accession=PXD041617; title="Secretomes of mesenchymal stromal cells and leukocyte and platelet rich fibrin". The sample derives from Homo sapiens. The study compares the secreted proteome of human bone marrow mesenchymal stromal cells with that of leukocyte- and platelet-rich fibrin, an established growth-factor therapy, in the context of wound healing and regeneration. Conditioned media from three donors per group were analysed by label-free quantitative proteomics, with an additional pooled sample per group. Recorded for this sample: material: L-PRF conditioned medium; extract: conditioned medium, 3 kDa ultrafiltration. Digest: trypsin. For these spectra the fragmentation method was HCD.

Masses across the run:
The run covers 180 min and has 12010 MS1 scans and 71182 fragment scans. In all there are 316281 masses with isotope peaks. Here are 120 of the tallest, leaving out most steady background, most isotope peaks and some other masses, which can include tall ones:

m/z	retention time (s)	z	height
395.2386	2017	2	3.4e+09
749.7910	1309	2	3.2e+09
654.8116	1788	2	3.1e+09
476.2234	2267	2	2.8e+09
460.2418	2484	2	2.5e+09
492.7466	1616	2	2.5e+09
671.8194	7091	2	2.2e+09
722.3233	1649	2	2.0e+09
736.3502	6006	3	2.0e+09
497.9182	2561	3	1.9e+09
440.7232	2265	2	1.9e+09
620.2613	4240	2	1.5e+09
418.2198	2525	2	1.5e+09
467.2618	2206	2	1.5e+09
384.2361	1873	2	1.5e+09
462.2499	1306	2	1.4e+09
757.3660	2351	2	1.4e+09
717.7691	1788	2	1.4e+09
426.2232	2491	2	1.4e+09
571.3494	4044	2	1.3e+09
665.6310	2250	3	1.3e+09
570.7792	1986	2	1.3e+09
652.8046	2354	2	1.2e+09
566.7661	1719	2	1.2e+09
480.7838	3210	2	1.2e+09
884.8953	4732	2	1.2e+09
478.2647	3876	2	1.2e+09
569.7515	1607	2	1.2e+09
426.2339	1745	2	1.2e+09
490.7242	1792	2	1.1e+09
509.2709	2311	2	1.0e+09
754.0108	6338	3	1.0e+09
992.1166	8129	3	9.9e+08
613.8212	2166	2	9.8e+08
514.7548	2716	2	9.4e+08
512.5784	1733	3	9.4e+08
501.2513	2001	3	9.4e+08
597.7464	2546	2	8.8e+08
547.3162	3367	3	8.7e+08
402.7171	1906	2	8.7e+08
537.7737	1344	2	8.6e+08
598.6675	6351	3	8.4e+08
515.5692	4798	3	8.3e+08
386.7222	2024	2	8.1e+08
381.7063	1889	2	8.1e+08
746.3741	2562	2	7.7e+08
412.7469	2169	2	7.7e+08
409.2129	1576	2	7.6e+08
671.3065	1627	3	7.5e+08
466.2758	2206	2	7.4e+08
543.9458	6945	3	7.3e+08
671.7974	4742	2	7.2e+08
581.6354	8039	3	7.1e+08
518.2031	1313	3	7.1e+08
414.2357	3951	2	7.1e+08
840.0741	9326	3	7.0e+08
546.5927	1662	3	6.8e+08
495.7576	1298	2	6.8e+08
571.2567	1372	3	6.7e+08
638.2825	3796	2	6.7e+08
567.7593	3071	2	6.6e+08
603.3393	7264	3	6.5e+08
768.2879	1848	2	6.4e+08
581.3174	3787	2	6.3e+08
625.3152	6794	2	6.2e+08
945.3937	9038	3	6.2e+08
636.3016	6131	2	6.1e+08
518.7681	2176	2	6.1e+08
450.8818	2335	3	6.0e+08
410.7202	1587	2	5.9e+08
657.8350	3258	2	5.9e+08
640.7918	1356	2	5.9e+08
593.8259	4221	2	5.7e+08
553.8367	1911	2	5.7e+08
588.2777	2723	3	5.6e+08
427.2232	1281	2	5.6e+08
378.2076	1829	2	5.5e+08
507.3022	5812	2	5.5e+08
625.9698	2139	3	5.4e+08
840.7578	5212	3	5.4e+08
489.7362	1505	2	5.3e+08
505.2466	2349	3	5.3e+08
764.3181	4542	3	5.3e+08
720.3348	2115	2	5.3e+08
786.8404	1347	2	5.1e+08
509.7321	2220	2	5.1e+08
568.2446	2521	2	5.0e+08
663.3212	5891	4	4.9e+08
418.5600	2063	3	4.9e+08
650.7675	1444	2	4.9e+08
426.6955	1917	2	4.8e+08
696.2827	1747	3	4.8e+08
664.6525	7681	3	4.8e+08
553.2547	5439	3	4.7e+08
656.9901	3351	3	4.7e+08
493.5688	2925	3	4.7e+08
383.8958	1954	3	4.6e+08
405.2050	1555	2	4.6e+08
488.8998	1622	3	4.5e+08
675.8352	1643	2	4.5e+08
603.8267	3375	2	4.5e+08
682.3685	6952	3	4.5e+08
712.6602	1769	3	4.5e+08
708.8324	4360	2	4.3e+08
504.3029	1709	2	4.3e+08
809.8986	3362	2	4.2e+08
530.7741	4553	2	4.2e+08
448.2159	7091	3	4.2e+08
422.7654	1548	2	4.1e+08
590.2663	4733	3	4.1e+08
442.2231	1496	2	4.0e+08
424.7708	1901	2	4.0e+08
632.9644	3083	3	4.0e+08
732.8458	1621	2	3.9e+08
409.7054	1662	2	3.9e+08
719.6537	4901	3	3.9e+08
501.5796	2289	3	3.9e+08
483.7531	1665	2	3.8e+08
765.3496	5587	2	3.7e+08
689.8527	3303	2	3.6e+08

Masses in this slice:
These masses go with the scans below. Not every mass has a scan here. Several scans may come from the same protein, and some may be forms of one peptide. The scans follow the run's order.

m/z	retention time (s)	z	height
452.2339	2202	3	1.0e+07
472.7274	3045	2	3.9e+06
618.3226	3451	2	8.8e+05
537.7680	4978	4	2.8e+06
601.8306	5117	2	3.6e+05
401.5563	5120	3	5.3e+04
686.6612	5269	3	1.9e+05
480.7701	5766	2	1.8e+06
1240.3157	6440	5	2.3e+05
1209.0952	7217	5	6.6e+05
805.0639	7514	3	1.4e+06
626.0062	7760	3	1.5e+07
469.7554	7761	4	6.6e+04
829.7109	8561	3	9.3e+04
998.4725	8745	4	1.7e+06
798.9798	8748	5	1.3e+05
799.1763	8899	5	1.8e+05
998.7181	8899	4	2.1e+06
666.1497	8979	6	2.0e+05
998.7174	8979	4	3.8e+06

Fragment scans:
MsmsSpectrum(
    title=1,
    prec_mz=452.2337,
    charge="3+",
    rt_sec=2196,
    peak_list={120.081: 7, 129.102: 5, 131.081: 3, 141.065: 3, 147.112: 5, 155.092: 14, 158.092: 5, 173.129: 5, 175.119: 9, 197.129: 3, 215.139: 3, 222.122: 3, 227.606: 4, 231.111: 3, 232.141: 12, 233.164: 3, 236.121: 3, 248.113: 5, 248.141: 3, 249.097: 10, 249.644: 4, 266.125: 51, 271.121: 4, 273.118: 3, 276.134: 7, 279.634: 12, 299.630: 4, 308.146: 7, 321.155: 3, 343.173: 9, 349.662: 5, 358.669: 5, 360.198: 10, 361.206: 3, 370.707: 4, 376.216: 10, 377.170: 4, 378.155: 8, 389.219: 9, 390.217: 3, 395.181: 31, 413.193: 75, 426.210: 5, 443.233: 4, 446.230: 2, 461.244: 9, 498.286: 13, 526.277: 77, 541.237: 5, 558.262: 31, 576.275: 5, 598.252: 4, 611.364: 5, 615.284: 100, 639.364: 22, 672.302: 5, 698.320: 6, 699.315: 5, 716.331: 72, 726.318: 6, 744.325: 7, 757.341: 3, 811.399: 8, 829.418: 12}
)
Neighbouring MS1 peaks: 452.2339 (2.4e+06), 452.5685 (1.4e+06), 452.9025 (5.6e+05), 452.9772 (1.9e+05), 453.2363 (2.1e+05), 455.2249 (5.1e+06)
Peptide call: none found

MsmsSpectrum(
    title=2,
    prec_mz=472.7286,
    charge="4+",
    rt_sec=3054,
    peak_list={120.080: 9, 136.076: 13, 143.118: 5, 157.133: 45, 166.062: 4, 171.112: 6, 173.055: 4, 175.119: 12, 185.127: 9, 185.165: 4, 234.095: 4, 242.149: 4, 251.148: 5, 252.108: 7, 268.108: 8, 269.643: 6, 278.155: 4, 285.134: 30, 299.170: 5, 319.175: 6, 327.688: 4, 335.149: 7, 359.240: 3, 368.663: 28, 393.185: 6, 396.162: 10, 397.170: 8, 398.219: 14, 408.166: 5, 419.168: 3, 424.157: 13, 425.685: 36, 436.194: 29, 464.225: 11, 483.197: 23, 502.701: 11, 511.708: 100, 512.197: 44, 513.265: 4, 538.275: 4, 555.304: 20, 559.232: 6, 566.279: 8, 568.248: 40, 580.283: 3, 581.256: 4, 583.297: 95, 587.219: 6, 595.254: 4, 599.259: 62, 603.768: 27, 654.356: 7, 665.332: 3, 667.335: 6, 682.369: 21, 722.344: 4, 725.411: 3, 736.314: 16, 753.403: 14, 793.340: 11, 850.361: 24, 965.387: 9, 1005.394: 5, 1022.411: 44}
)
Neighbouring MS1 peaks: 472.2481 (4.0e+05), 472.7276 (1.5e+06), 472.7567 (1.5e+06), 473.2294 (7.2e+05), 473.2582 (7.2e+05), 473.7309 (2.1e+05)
Peptide call: FHLNAVALGDGGHYTC[+57.0215]R
How sure: 99%
Also possible: none
Protein: Alpha-1B-glycoprotein (A1BG, P04217)
Annotation: 511.71 -> y9(2+); 583.30 -> b5; 599.26 -> y4; 157.13 -> internal AL-28; 1022.41 -> y9; 568.25 -> y10(2+); 425.69 -> y7(2+); 285.13 -> b2; 436.19 -> y3; 368.66 -> y5(2+); 603.77 -> y11(2+); 850.36 -> y7; 483.20 -> y8(2+); 682.37 -> b6; 555.30 -> a5; 736.31 -> y5; 398.22 -> b3; 753.40 -> b7; 136.08 -> immonium Y; 175.12 -> y1; 793.34 -> y6; 502.70 -> y9-18(2+); 120.08 -> immonium F; 965.39 -> y8; 185.13 -> internal AL; 397.17 -> y6(2+); 252.11 -> internal GGH; 335.15 -> y2; 171.11 -> internal AV; 251.15 -> internal HL; 143.12 -> internal AV-28; 299.17 -> internal LNA; 595.25 -> y11-17(2+); 173.06 -> internal GD; 242.15 -> internal AVA; 419.17 -> y3-17; 725.41 -> a7

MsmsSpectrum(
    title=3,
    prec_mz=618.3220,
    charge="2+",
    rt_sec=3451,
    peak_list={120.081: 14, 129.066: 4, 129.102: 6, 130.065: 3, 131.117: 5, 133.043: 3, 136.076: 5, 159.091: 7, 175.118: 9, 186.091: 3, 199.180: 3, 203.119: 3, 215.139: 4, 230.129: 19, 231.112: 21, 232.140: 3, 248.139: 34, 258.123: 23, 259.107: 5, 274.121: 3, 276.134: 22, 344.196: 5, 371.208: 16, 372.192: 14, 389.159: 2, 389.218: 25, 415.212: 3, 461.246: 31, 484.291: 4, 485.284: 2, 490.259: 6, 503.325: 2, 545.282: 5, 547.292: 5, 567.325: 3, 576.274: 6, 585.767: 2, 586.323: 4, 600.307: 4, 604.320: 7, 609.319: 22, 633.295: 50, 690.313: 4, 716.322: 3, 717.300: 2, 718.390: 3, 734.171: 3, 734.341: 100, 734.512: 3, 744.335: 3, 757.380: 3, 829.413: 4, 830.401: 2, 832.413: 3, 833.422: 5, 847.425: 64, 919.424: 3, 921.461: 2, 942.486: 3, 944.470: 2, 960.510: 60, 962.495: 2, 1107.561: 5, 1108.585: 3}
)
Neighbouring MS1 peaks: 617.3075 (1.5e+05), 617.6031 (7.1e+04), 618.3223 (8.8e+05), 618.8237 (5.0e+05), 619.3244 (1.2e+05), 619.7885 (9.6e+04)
Peptide call: QFLLTGDTQGR
How sure: 99%
Also possible: none
Protein: Alpha-1B-glycoprotein (A1BG, P04217)
Annotation: 734.34 -> y7; 847.43 -> y8; 960.51 -> y9; 633.30 -> y6; 248.14 -> a2; 461.25 -> y4; 389.22 -> b3; 258.12 -> b2-18; 276.13 -> b2; 609.32 -> p-18(2+); 371.21 -> b3-18; 120.08 -> immonium F; 372.19 -> b3-17; 175.12 -> y1; 576.27 -> y5; 545.28 -> y10-18(2+); 259.11 -> b2-17; 484.29 -> b4-18; 215.14 -> internal LT; 829.41 -> y8-18; 586.32 -> b5-17; 757.38 -> b7-18; 232.14 -> y2; 415.21 -> y8-18(2+); 830.40 -> y8-17

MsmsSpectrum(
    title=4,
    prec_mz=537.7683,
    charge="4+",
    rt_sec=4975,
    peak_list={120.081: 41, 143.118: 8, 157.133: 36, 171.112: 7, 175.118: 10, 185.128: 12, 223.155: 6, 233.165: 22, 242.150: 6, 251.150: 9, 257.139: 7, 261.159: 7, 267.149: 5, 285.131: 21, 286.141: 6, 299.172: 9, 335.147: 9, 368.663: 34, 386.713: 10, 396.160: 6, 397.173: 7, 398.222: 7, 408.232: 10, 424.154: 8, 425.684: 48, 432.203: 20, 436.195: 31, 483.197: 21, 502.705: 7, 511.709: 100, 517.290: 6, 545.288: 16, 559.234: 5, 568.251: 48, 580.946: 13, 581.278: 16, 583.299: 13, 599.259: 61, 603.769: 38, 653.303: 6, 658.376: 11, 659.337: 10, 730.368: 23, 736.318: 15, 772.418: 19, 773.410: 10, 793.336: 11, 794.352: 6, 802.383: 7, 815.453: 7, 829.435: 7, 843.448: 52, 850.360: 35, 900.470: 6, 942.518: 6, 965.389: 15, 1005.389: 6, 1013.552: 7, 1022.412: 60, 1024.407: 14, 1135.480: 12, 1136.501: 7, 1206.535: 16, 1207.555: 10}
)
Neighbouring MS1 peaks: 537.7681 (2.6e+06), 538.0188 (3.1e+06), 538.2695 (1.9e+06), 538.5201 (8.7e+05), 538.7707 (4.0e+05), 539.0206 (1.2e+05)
Relative to scan 2, the neutral mass is about 260.16 Da heavier. Recurring here: scan 2's y7, y7(2+), y8, y8(2+), y9, y9(2+), y10(2+) and y11(2+). Moved by the same mass: scan 2's b2 to 545.29 (b4 here), b3 to 658.38 (b5 here), b5 to 843.45 (b7 here), b6 to 942.52 (b8 here), b7 to 1013.55 (b9 here).
Peptide call: IFFHLNAVALGDGGHYTC[+57.0215]R
How sure: 99%
Also possible: none
Protein: Alpha-1B-glycoprotein (A1BG, P04217)
Annotation: 511.71 -> y9(2+); 599.26 -> y4; 1022.41 -> y9; 843.45 -> b7; 425.68 -> y7(2+); 568.25 -> y10(2+); 120.08 -> immonium F; 603.77 -> y11(2+); 157.13 -> internal AL-28; 850.36 -> y7; 368.66 -> y5(2+); 436.20 -> y3; 233.17 -> a2; 483.20 -> y8(2+); 432.20 -> internal FFH; 772.42 -> b6; 545.29 -> b4; 581.28 -> y16(3+) M+1; 1206.54 -> y11; 736.32 -> y5; 965.39 -> y8; 580.95 -> y16(3+); 185.13 -> internal AL; 793.34 -> y6; 658.38 -> b5; 175.12 -> y1; 408.23 -> b3; 386.71 -> b6(2+); 335.15 -> y2; 251.15 -> internal HL; 299.17 -> internal LNA; 143.12 -> internal AV-28; 171.11 -> internal AV; 1013.55 -> b9; 802.38 -> y15(2+); 815.45 -> a7; 397.17 -> y6(2+); 502.71 -> y9-18(2+); 261.16 -> b2; 942.52 -> b8; 653.30 -> y12(2+); 286.14 -> internal LGD; 242.15 -> internal AVA; 1005.39 -> y9-17; 223.16 -> internal HL-28; 517.29 -> a4

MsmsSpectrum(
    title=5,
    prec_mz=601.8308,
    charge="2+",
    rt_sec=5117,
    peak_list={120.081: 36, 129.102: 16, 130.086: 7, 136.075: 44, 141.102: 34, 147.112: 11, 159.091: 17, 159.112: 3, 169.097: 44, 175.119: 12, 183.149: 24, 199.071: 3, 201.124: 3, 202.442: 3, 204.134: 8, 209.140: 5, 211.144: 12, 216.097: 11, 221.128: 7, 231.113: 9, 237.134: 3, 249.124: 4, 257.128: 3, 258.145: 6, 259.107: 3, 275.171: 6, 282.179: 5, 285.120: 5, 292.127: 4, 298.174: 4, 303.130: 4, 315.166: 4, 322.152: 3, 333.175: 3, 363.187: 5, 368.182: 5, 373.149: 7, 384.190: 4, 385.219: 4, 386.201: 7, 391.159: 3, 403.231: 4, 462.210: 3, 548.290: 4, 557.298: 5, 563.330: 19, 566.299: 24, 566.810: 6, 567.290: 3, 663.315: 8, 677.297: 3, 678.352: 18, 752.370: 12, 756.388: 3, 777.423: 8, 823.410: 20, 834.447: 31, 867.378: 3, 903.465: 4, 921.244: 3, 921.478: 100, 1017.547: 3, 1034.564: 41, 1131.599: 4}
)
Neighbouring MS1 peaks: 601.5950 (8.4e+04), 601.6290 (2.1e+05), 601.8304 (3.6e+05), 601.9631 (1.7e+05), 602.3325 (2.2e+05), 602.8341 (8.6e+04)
Peptide call: APLSGVDFQLR
How sure: 99%
Also possible: none
Protein: Alpha-1B-glycoprotein (A1BG, P04217)
Annotation: 921.48 -> y8; 169.10 -> b2; 1034.56 -> y9; 120.08 -> immonium F; 141.10 -> a2; 834.45 -> y7; 183.15 -> internal PL-28; 563.33 -> y4; 678.35 -> y5; 211.14 -> internal PL; 175.12 -> y1; 777.42 -> y6; 258.15 -> internal LSG; 282.18 -> b3; 557.30 -> y10-18(2+); 298.17 -> internal PLS; 1131.60 -> y10; 903.47 -> y8-18; 1017.55 -> y9-17; 391.16 -> internal DFQ; 201.12 -> internal LS

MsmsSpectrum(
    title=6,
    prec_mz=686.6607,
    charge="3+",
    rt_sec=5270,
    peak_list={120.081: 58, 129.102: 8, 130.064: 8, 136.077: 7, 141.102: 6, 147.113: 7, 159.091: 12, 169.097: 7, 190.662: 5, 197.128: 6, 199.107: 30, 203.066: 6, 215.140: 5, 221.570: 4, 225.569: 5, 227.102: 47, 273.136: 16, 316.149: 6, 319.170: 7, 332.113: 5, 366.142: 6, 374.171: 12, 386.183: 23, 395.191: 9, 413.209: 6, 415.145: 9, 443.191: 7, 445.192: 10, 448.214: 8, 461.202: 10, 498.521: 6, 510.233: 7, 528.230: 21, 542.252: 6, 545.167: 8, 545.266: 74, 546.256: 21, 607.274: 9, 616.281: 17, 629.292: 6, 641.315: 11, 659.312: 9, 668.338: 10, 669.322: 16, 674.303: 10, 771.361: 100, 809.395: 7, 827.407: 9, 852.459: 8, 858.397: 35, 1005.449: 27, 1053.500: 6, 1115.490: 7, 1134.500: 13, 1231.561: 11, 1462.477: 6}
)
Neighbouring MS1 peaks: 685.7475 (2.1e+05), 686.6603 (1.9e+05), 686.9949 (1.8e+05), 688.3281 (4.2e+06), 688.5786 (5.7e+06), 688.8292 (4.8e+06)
Peptide call: LSDETLPAPEFSPEPESGR
How sure: 99%
Also possible: none
Protein: Alpha-1B-glycoprotein (A1BG, P04217)
Annotation: 771.36 -> y7; 545.27 -> y5; 120.08 -> immonium F; 227.10 -> internal PE; 858.40 -> y8; 199.11 -> internal PE-28; 1005.45 -> y9; 386.18 -> y7(2+); 528.23 -> b5-18; 616.28 -> y11(2+); 273.14 -> y5(2+); 1134.50 -> y10; 374.17 -> internal PEF; 1231.56 -> y11; 641.32 -> b6-18; 461.20 -> internal PEFS; 674.30 -> y6; 445.19 -> b4; 607.27 -> y11-18(2+); 395.19 -> internal PAPE; 827.41 -> b8; 659.31 -> b6; 448.21 -> y4; 319.17 -> y3; 169.10 -> internal PA; 809.40 -> b8-18; 1053.50 -> b10; 203.07 -> internal SD; 629.29 -> internal PAPEFS; 141.10 -> internal PA-28; 197.13 -> internal TL-18; 316.15 -> b3; 215.14 -> internal TL

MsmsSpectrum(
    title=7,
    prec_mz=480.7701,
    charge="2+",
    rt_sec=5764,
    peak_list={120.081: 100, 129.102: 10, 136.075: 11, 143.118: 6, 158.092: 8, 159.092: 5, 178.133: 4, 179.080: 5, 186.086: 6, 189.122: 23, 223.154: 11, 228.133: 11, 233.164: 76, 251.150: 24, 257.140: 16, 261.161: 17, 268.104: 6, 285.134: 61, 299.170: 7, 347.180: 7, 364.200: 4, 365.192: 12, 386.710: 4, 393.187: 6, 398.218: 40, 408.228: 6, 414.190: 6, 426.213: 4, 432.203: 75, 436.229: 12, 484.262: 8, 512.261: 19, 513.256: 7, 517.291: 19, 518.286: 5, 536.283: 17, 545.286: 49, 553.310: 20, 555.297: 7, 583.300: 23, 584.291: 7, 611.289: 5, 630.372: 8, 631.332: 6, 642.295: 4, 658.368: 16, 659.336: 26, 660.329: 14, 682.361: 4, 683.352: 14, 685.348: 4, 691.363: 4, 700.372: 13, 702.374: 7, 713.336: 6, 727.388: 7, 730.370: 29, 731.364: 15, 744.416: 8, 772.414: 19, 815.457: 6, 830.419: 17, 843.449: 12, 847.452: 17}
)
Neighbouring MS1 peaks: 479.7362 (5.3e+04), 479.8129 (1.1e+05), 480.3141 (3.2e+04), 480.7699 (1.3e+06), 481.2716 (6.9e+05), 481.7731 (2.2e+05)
Compared with scan 4, this peptide measures about 1187.52 Da lighter. Recurring here: scan 4's b2, b3, b4, b5, b6, b6(2+) and b7.
Peptide call: IFFHLNAV
How sure: 99%
Also possible: none
Protein: Alpha-1B-glycoprotein (A1BG, P04217)
Annotation: 120.08 -> immonium F; 233.16 -> a2; 432.20 -> internal FFH; 285.13 -> internal FH; 545.29 -> b4; 398.22 -> internal FHL; 251.15 -> internal HL; 189.12 -> y2; 553.31 -> y5; 772.41 -> b6; 517.29 -> a4; 512.26 -> internal FHLN; 536.28 -> y5-17; 847.45 -> y7; 830.42 -> y7-17; 261.16 -> b2; 658.37 -> b5; 257.14 -> internal FH-28; 683.35 -> y6-17; 700.37 -> y6; 365.19 -> internal HLN; 436.23 -> internal HLNA; 843.45 -> b7; 223.15 -> internal HL-28; 228.13 -> internal LN; 158.09 -> internal NA-28; 744.42 -> a6; 630.37 -> a5; 299.17 -> internal LNA; 815.46 -> a7; 186.09 -> internal NA; 408.23 -> b3; 386.71 -> b6(2+)

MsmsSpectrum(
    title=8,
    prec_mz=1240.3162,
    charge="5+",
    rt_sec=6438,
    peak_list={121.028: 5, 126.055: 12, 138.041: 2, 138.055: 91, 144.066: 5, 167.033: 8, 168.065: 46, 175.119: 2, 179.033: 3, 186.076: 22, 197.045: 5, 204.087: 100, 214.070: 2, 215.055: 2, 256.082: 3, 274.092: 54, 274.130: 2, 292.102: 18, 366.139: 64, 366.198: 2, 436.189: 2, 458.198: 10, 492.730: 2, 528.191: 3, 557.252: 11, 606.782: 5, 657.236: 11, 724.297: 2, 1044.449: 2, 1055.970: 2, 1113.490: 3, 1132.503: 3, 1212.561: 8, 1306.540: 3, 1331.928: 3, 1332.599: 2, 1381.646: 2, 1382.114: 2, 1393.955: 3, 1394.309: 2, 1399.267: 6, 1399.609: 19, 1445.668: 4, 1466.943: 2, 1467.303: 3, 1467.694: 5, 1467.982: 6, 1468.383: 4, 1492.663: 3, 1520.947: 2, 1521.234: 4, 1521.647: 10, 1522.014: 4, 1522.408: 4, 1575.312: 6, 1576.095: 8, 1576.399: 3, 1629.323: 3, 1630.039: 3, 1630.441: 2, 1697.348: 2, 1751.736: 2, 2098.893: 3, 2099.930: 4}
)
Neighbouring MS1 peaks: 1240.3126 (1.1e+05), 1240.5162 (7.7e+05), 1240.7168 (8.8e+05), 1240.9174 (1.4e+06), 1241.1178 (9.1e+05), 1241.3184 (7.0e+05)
Peptide call: no reliable match

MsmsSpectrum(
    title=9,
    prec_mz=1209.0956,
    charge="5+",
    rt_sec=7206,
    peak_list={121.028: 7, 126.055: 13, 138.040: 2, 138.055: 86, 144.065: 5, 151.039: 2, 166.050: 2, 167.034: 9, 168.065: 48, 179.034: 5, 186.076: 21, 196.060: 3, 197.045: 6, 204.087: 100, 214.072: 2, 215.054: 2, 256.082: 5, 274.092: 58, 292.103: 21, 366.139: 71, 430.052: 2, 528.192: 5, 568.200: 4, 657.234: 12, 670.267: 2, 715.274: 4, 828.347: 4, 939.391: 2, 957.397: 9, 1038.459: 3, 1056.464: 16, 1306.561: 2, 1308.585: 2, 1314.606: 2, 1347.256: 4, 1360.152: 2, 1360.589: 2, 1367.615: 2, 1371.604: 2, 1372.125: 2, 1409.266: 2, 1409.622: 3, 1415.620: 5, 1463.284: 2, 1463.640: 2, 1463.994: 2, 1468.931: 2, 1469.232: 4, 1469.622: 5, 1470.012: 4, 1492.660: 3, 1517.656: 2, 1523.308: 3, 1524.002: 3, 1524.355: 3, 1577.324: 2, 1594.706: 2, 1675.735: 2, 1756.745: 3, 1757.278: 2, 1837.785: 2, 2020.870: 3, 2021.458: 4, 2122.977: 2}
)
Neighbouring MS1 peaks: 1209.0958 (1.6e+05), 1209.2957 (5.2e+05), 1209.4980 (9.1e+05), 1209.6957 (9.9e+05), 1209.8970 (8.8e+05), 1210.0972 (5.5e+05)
Peptide call: no peptide assigned

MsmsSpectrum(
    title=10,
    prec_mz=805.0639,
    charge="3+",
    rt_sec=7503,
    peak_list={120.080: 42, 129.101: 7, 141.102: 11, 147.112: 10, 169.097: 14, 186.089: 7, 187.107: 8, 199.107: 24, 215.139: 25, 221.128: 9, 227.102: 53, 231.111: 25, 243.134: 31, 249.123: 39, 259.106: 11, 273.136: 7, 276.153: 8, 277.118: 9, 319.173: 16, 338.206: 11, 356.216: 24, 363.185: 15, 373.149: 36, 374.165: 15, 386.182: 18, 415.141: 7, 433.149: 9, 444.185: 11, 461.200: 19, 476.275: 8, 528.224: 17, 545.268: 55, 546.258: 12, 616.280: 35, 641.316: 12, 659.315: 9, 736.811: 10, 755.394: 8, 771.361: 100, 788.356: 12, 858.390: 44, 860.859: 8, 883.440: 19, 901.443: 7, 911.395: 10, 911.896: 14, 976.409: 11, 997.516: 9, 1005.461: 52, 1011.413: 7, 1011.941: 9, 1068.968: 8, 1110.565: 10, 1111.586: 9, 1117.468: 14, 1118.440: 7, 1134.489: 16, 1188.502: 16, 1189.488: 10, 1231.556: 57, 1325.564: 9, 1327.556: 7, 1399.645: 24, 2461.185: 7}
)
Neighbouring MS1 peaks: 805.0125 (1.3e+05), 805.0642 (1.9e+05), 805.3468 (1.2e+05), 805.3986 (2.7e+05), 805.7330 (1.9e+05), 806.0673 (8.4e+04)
Compared with scan 6, this peptide measures about 355.21 Da heavier. Shared peaks include scan 6's y5(2+), y7, y7(2+), y8, y9, y10, y11 and y11(2+).
Peptide call: ELILSDETLPAPEFSPEPESGR
How sure: 99%
Also possible: none
Protein: Alpha-1B-glycoprotein (A1BG, P04217)
Annotation: 771.36 -> y7; 1231.56 -> y11; 545.27 -> y5; 227.10 -> internal PE; 1005.46 -> y9; 858.39 -> y8; 120.08 -> immonium F; 249.12 -> internal EF-28; 616.28 -> y11(2+); 243.13 -> b2; 215.14 -> a2; 356.22 -> b3; 199.11 -> internal PE-28; 1399.65 -> y13; 461.20 -> internal PEFS; 883.44 -> b8-18; 386.18 -> y7(2+); 1134.49 -> y10; 319.17 -> y3; 1117.47 -> y10-17; 169.10 -> internal PA; 141.10 -> internal PA-28; 259.11 -> internal EF-18; 338.21 -> b3-18; 277.12 -> internal EF; 1111.59 -> b10; 901.44 -> b8; 273.14 -> y5(2+)

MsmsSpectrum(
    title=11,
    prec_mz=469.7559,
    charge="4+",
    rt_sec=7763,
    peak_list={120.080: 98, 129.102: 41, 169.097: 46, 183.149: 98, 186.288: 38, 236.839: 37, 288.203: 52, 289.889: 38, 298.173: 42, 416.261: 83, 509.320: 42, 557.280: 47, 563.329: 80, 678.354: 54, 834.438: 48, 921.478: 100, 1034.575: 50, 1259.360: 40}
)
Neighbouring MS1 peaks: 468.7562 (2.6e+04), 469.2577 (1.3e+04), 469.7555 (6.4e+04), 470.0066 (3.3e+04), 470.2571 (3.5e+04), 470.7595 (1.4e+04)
Against scan 5, this peptide measures about 673.35 Da heavier. Recurring here: that scan's y4, y5 and y8.
Peptide call: VTLTC[+57.0215]VAPLSGVDFQLR
How sure: 90%
Also possible: none
Protein: Alpha-1B-glycoprotein (A1BG, P04217)
Annotation: 921.48 -> y8; 120.08 -> immonium F; 416.26 -> y3; 563.33 -> y4; 678.35 -> y5; 288.20 -> y2; 557.28 -> b5-18; 169.10 -> internal AP; 298.17 -> internal PLS

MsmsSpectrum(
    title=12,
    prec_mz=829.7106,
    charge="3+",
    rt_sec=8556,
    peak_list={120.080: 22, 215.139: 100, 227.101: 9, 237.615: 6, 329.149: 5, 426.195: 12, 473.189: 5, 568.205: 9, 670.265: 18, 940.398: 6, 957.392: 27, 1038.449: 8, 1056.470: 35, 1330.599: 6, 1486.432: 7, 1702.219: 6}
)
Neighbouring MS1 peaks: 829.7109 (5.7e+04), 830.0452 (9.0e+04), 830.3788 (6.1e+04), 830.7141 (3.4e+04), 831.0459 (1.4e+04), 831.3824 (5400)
Peptide call: EGDHEFLEVPEAQEDVEATFPV
How sure: 60%
Also possible: none
Protein: Alpha-1B-glycoprotein (A1BG, P04217), if the peptide is right
Annotation: 215.14 -> y2; 1056.47 -> b9; 957.39 -> b8; 120.08 -> immonium F; 670.27 -> internal PEAQED; 227.10 -> internal PE; 568.21 -> b5; 1038.45 -> b9-18; 473.19 -> internal EDVE

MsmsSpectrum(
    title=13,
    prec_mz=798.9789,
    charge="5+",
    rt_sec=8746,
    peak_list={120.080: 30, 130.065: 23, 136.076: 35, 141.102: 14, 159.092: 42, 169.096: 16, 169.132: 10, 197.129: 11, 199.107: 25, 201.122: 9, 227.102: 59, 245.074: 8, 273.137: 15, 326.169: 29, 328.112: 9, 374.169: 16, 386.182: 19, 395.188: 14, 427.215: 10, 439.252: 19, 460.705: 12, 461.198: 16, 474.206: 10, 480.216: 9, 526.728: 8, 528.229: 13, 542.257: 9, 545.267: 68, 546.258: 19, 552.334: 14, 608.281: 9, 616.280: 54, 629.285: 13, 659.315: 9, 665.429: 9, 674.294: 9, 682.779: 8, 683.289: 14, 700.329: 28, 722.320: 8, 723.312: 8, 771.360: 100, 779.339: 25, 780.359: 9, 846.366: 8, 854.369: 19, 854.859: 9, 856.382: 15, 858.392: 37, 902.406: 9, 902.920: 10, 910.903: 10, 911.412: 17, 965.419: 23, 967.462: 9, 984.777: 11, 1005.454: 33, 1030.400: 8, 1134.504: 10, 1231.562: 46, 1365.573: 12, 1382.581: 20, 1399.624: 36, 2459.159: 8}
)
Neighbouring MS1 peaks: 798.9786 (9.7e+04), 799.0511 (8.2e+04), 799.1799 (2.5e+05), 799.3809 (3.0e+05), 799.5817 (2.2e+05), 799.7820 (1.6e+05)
Compared with scan 10, this peptide measures about 1577.69 Da heavier. The peaks in common include scan 10's y7, y7(2+), y8, y9, y10, y11, y11(2+) and y13.
Peptide call: LHDNQNGWSGDSAPVELILSDETLPAPEFSPEPESGR
How sure: 90%
Also possible: none
Protein: Alpha-1B-glycoprotein (A1BG, P04217)
Annotation: 771.36 -> y7; 545.27 -> y5; 227.10 -> internal PE; 616.28 -> y11(2+); 1231.56 -> y11; 159.09 -> immonium W; 858.39 -> y8; 1399.62 -> y13; 1005.45 -> y9; 120.08 -> immonium F; 326.17 -> internal PVE; 700.33 -> y13(2+); 199.11 -> internal PE-28; 779.34 -> b7; 965.42 -> b8; 1382.58 -> b13; 386.18 -> y7(2+); 439.25 -> internal PVEL; 854.37 -> b16(2+); 911.41 -> b17(2+) M+1; 461.20 -> internal PEFS; 374.17 -> internal PEF; 169.10 -> internal AP; 273.14 -> y5(2+); 395.19 -> internal PAPE; 141.10 -> internal AP-28; 552.33 -> internal PVELI; 197.13 -> internal PV; 910.90 -> b17(2+); 1134.50 -> y10; 169.13 -> internal PV-28; 474.21 -> b8-18(2+); 967.46 -> b18(2+); 542.26 -> internal PAPEF; 201.12 -> internal LS; 608.28 -> b5; 902.41 -> b17-17(2+); 480.22 -> b4; 682.78 -> b13-18(2+); 722.32 -> b6; 526.73 -> b9(2+); 245.07 -> internal DE

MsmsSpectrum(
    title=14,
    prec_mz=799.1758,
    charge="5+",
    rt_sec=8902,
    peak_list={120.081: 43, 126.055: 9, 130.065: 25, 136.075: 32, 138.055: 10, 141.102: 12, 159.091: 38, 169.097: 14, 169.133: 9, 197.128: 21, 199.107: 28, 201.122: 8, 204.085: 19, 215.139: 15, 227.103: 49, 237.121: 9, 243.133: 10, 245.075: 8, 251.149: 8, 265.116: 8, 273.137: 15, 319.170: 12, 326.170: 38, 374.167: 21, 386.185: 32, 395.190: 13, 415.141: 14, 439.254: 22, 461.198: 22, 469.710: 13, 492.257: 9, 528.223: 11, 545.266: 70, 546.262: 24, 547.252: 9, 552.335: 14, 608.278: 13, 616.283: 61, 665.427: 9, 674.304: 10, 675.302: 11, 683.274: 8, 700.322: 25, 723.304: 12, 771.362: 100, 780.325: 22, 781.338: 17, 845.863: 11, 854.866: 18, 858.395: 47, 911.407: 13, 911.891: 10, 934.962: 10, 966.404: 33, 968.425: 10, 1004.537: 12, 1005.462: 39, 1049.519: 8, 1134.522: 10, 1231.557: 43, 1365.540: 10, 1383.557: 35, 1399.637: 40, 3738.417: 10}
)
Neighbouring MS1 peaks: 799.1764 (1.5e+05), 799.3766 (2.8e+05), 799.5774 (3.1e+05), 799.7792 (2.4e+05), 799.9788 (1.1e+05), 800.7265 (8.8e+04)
Against scan 13, this peptide measures about 0.98 Da heavier. The peaks in common include that scan's y7, y7(2+), y8, y9, y11, y11(2+), y13 and y13(2+). Moved by the same mass, divided by the ion's charge: that scan's b6 to 723.30, b7 to 780.33, b8 to 966.40, b13 to 1383.56, b16(2+) to 854.87.
Peptide call: LHDNQN[+0.9840]GWSGDSAPVELILSDETLPAPEFSPEPESGR
How sure: 90%
Also possible: none
Protein: Alpha-1B-glycoprotein (A1BG, P04217)
Annotation: 771.36 -> y7; 545.27 -> y5; 616.28 -> y11(2+); 227.10 -> internal PE; 858.40 -> y8; 120.08 -> immonium F; 1231.56 -> y11; 1399.64 -> y13; 1005.46 -> y9; 326.17 -> internal PVE; 159.09 -> immonium W; 1383.56 -> b13; 966.40 -> b8; 386.19 -> y7(2+); 199.11 -> internal PE-28; 700.32 -> y13(2+); 780.33 -> b7; 439.25 -> internal PVEL; 197.13 -> internal PV; 854.87 -> b16(2+); 781.34 -> b15-18(2+); 273.14 -> y5(2+); 215.14 -> internal TL; 169.10 -> internal AP; 552.34 -> internal PVELI; 608.28 -> b5; 911.41 -> b17(2+); 395.19 -> internal PAPE; 723.30 -> b6; 141.10 -> internal AP-28; 319.17 -> y3; 845.86 -> b16-18(2+); 674.30 -> y6; 243.13 -> internal EL; 1365.54 -> b13-18; 169.13 -> internal PV-28; 665.43 -> internal PVELIL; 251.15 -> b2; 683.27 -> b13-18(2+); 201.12 -> internal LS; 245.08 -> internal DE

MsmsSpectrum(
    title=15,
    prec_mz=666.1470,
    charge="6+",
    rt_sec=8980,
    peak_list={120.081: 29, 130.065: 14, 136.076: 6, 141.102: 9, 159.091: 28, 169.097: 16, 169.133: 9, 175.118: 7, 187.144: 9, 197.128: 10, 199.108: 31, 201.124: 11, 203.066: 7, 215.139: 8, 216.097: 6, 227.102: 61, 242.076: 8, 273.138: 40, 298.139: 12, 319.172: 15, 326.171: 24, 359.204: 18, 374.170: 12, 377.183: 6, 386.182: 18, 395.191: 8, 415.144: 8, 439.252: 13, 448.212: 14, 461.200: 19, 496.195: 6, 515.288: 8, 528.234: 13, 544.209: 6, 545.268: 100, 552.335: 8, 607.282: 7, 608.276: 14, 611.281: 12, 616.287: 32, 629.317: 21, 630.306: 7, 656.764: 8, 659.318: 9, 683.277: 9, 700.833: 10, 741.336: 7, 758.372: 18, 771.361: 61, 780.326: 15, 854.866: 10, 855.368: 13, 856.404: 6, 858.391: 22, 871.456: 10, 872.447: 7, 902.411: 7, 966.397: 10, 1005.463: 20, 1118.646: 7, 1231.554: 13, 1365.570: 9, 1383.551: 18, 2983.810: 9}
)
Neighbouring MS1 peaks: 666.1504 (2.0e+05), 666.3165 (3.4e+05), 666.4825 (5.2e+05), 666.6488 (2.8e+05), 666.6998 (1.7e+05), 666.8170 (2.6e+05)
The same neutral mass as scan 14, at another charge. The peaks in common include scan 14's y5, y5(2+), y7, y7(2+), y8, y9, y11 and y11(2+).
Peptide call: LHDNQN[+0.9840]GWSGDSAPVELILSDETLPAPEFSPEPESGR
How sure: 85%
Also possible: none
Protein: Alpha-1B-glycoprotein (A1BG, P04217)
Annotation: 545.27 -> y5; 771.36 -> y7; 227.10 -> internal PE; 273.14 -> y5(2+); 616.29 -> y11(2+); 199.11 -> internal PE-28; 120.08 -> immonium F; 159.09 -> immonium W; 326.17 -> internal PVE; 858.39 -> y8; 1005.46 -> y9; 461.20 -> internal PEFS; 1383.55 -> b13; 386.18 -> y7(2+); 169.10 -> internal AP; 319.17 -> y3; 780.33 -> b7; 448.21 -> y4; 608.28 -> b5; 439.25 -> internal PVEL; 1231.55 -> y11; 855.37 -> b16(2+) M+1; 528.23 -> y5-17; 298.14 -> internal APE; 374.17 -> internal PEF; 201.12 -> internal LS; 854.87 -> b16(2+); 966.40 -> b8; 197.13 -> internal PV; 169.13 -> internal PV-28; 683.28 -> b13-18(2+); 141.10 -> internal AP-28; 187.14 -> internal TL-28; 395.19 -> internal PAPE; 552.34 -> internal PVELI; 656.76 -> b12(2+); 215.14 -> internal TL; 607.28 -> y11-18(2+); 902.41 -> b17-18(2+); 175.12 -> y1; 203.07 -> internal DS; 377.18 -> y7-18(2+); 216.10 -> y4-17(2+)

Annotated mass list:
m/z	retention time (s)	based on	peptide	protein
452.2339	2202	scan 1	no label	-
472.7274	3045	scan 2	FHLNAVALGDGGHYTC[+57.0215]R	A1BG
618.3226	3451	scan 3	QFLLTGDTQGR	A1BG
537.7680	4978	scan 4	IFFHLNAVALGDGGHYTC[+57.0215]R	A1BG
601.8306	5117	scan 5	APLSGVDFQLR	A1BG
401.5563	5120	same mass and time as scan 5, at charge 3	APLSGVDFQLR	A1BG
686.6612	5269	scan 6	LSDETLPAPEFSPEPESGR	A1BG
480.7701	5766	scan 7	IFFHLNAV	A1BG
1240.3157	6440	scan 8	no label	-
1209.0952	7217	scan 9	no label	-
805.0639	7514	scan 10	ELILSDETLPAPEFSPEPESGR	A1BG
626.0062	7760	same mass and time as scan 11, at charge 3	VTLTC[+57.0215]VAPLSGVDFQLR	A1BG
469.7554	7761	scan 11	VTLTC[+57.0215]VAPLSGVDFQLR	A1BG
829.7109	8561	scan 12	EGDHEFLEVPEAQEDVEATFPV (uncertain)	A1BG, if the peptide is right
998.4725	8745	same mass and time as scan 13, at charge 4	LHDNQNGWSGDSAPVELILSDETLPAPEFSPEPESGR	A1BG
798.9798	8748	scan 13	LHDNQNGWSGDSAPVELILSDETLPAPEFSPEPESGR	A1BG
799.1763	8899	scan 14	LHDNQN[+0.9840]GWSGDSAPVELILSDETLPAPEFSPEPESGR	A1BG
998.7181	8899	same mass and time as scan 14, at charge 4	LHDNQN[+0.9840]GWSGDSAPVELILSDETLPAPEFSPEPESGR	A1BG
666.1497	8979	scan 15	LHDNQN[+0.9840]GWSGDSAPVELILSDETLPAPEFSPEPESGR	A1BG
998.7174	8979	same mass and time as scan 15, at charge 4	LHDNQN[+0.9840]GWSGDSAPVELILSDETLPAPEFSPEPESGR	A1BG

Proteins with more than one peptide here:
- Scans 2, 3, 4, 5, 6, 7, 10, 11, 13, 14 and 15: 9 peptides of Alpha-1B-glycoprotein (A1BG, P04217). These scans cover residues 80-90, 228-244, 262-280 and 283-319 of its 495 residues. Scan 12 may belong here too.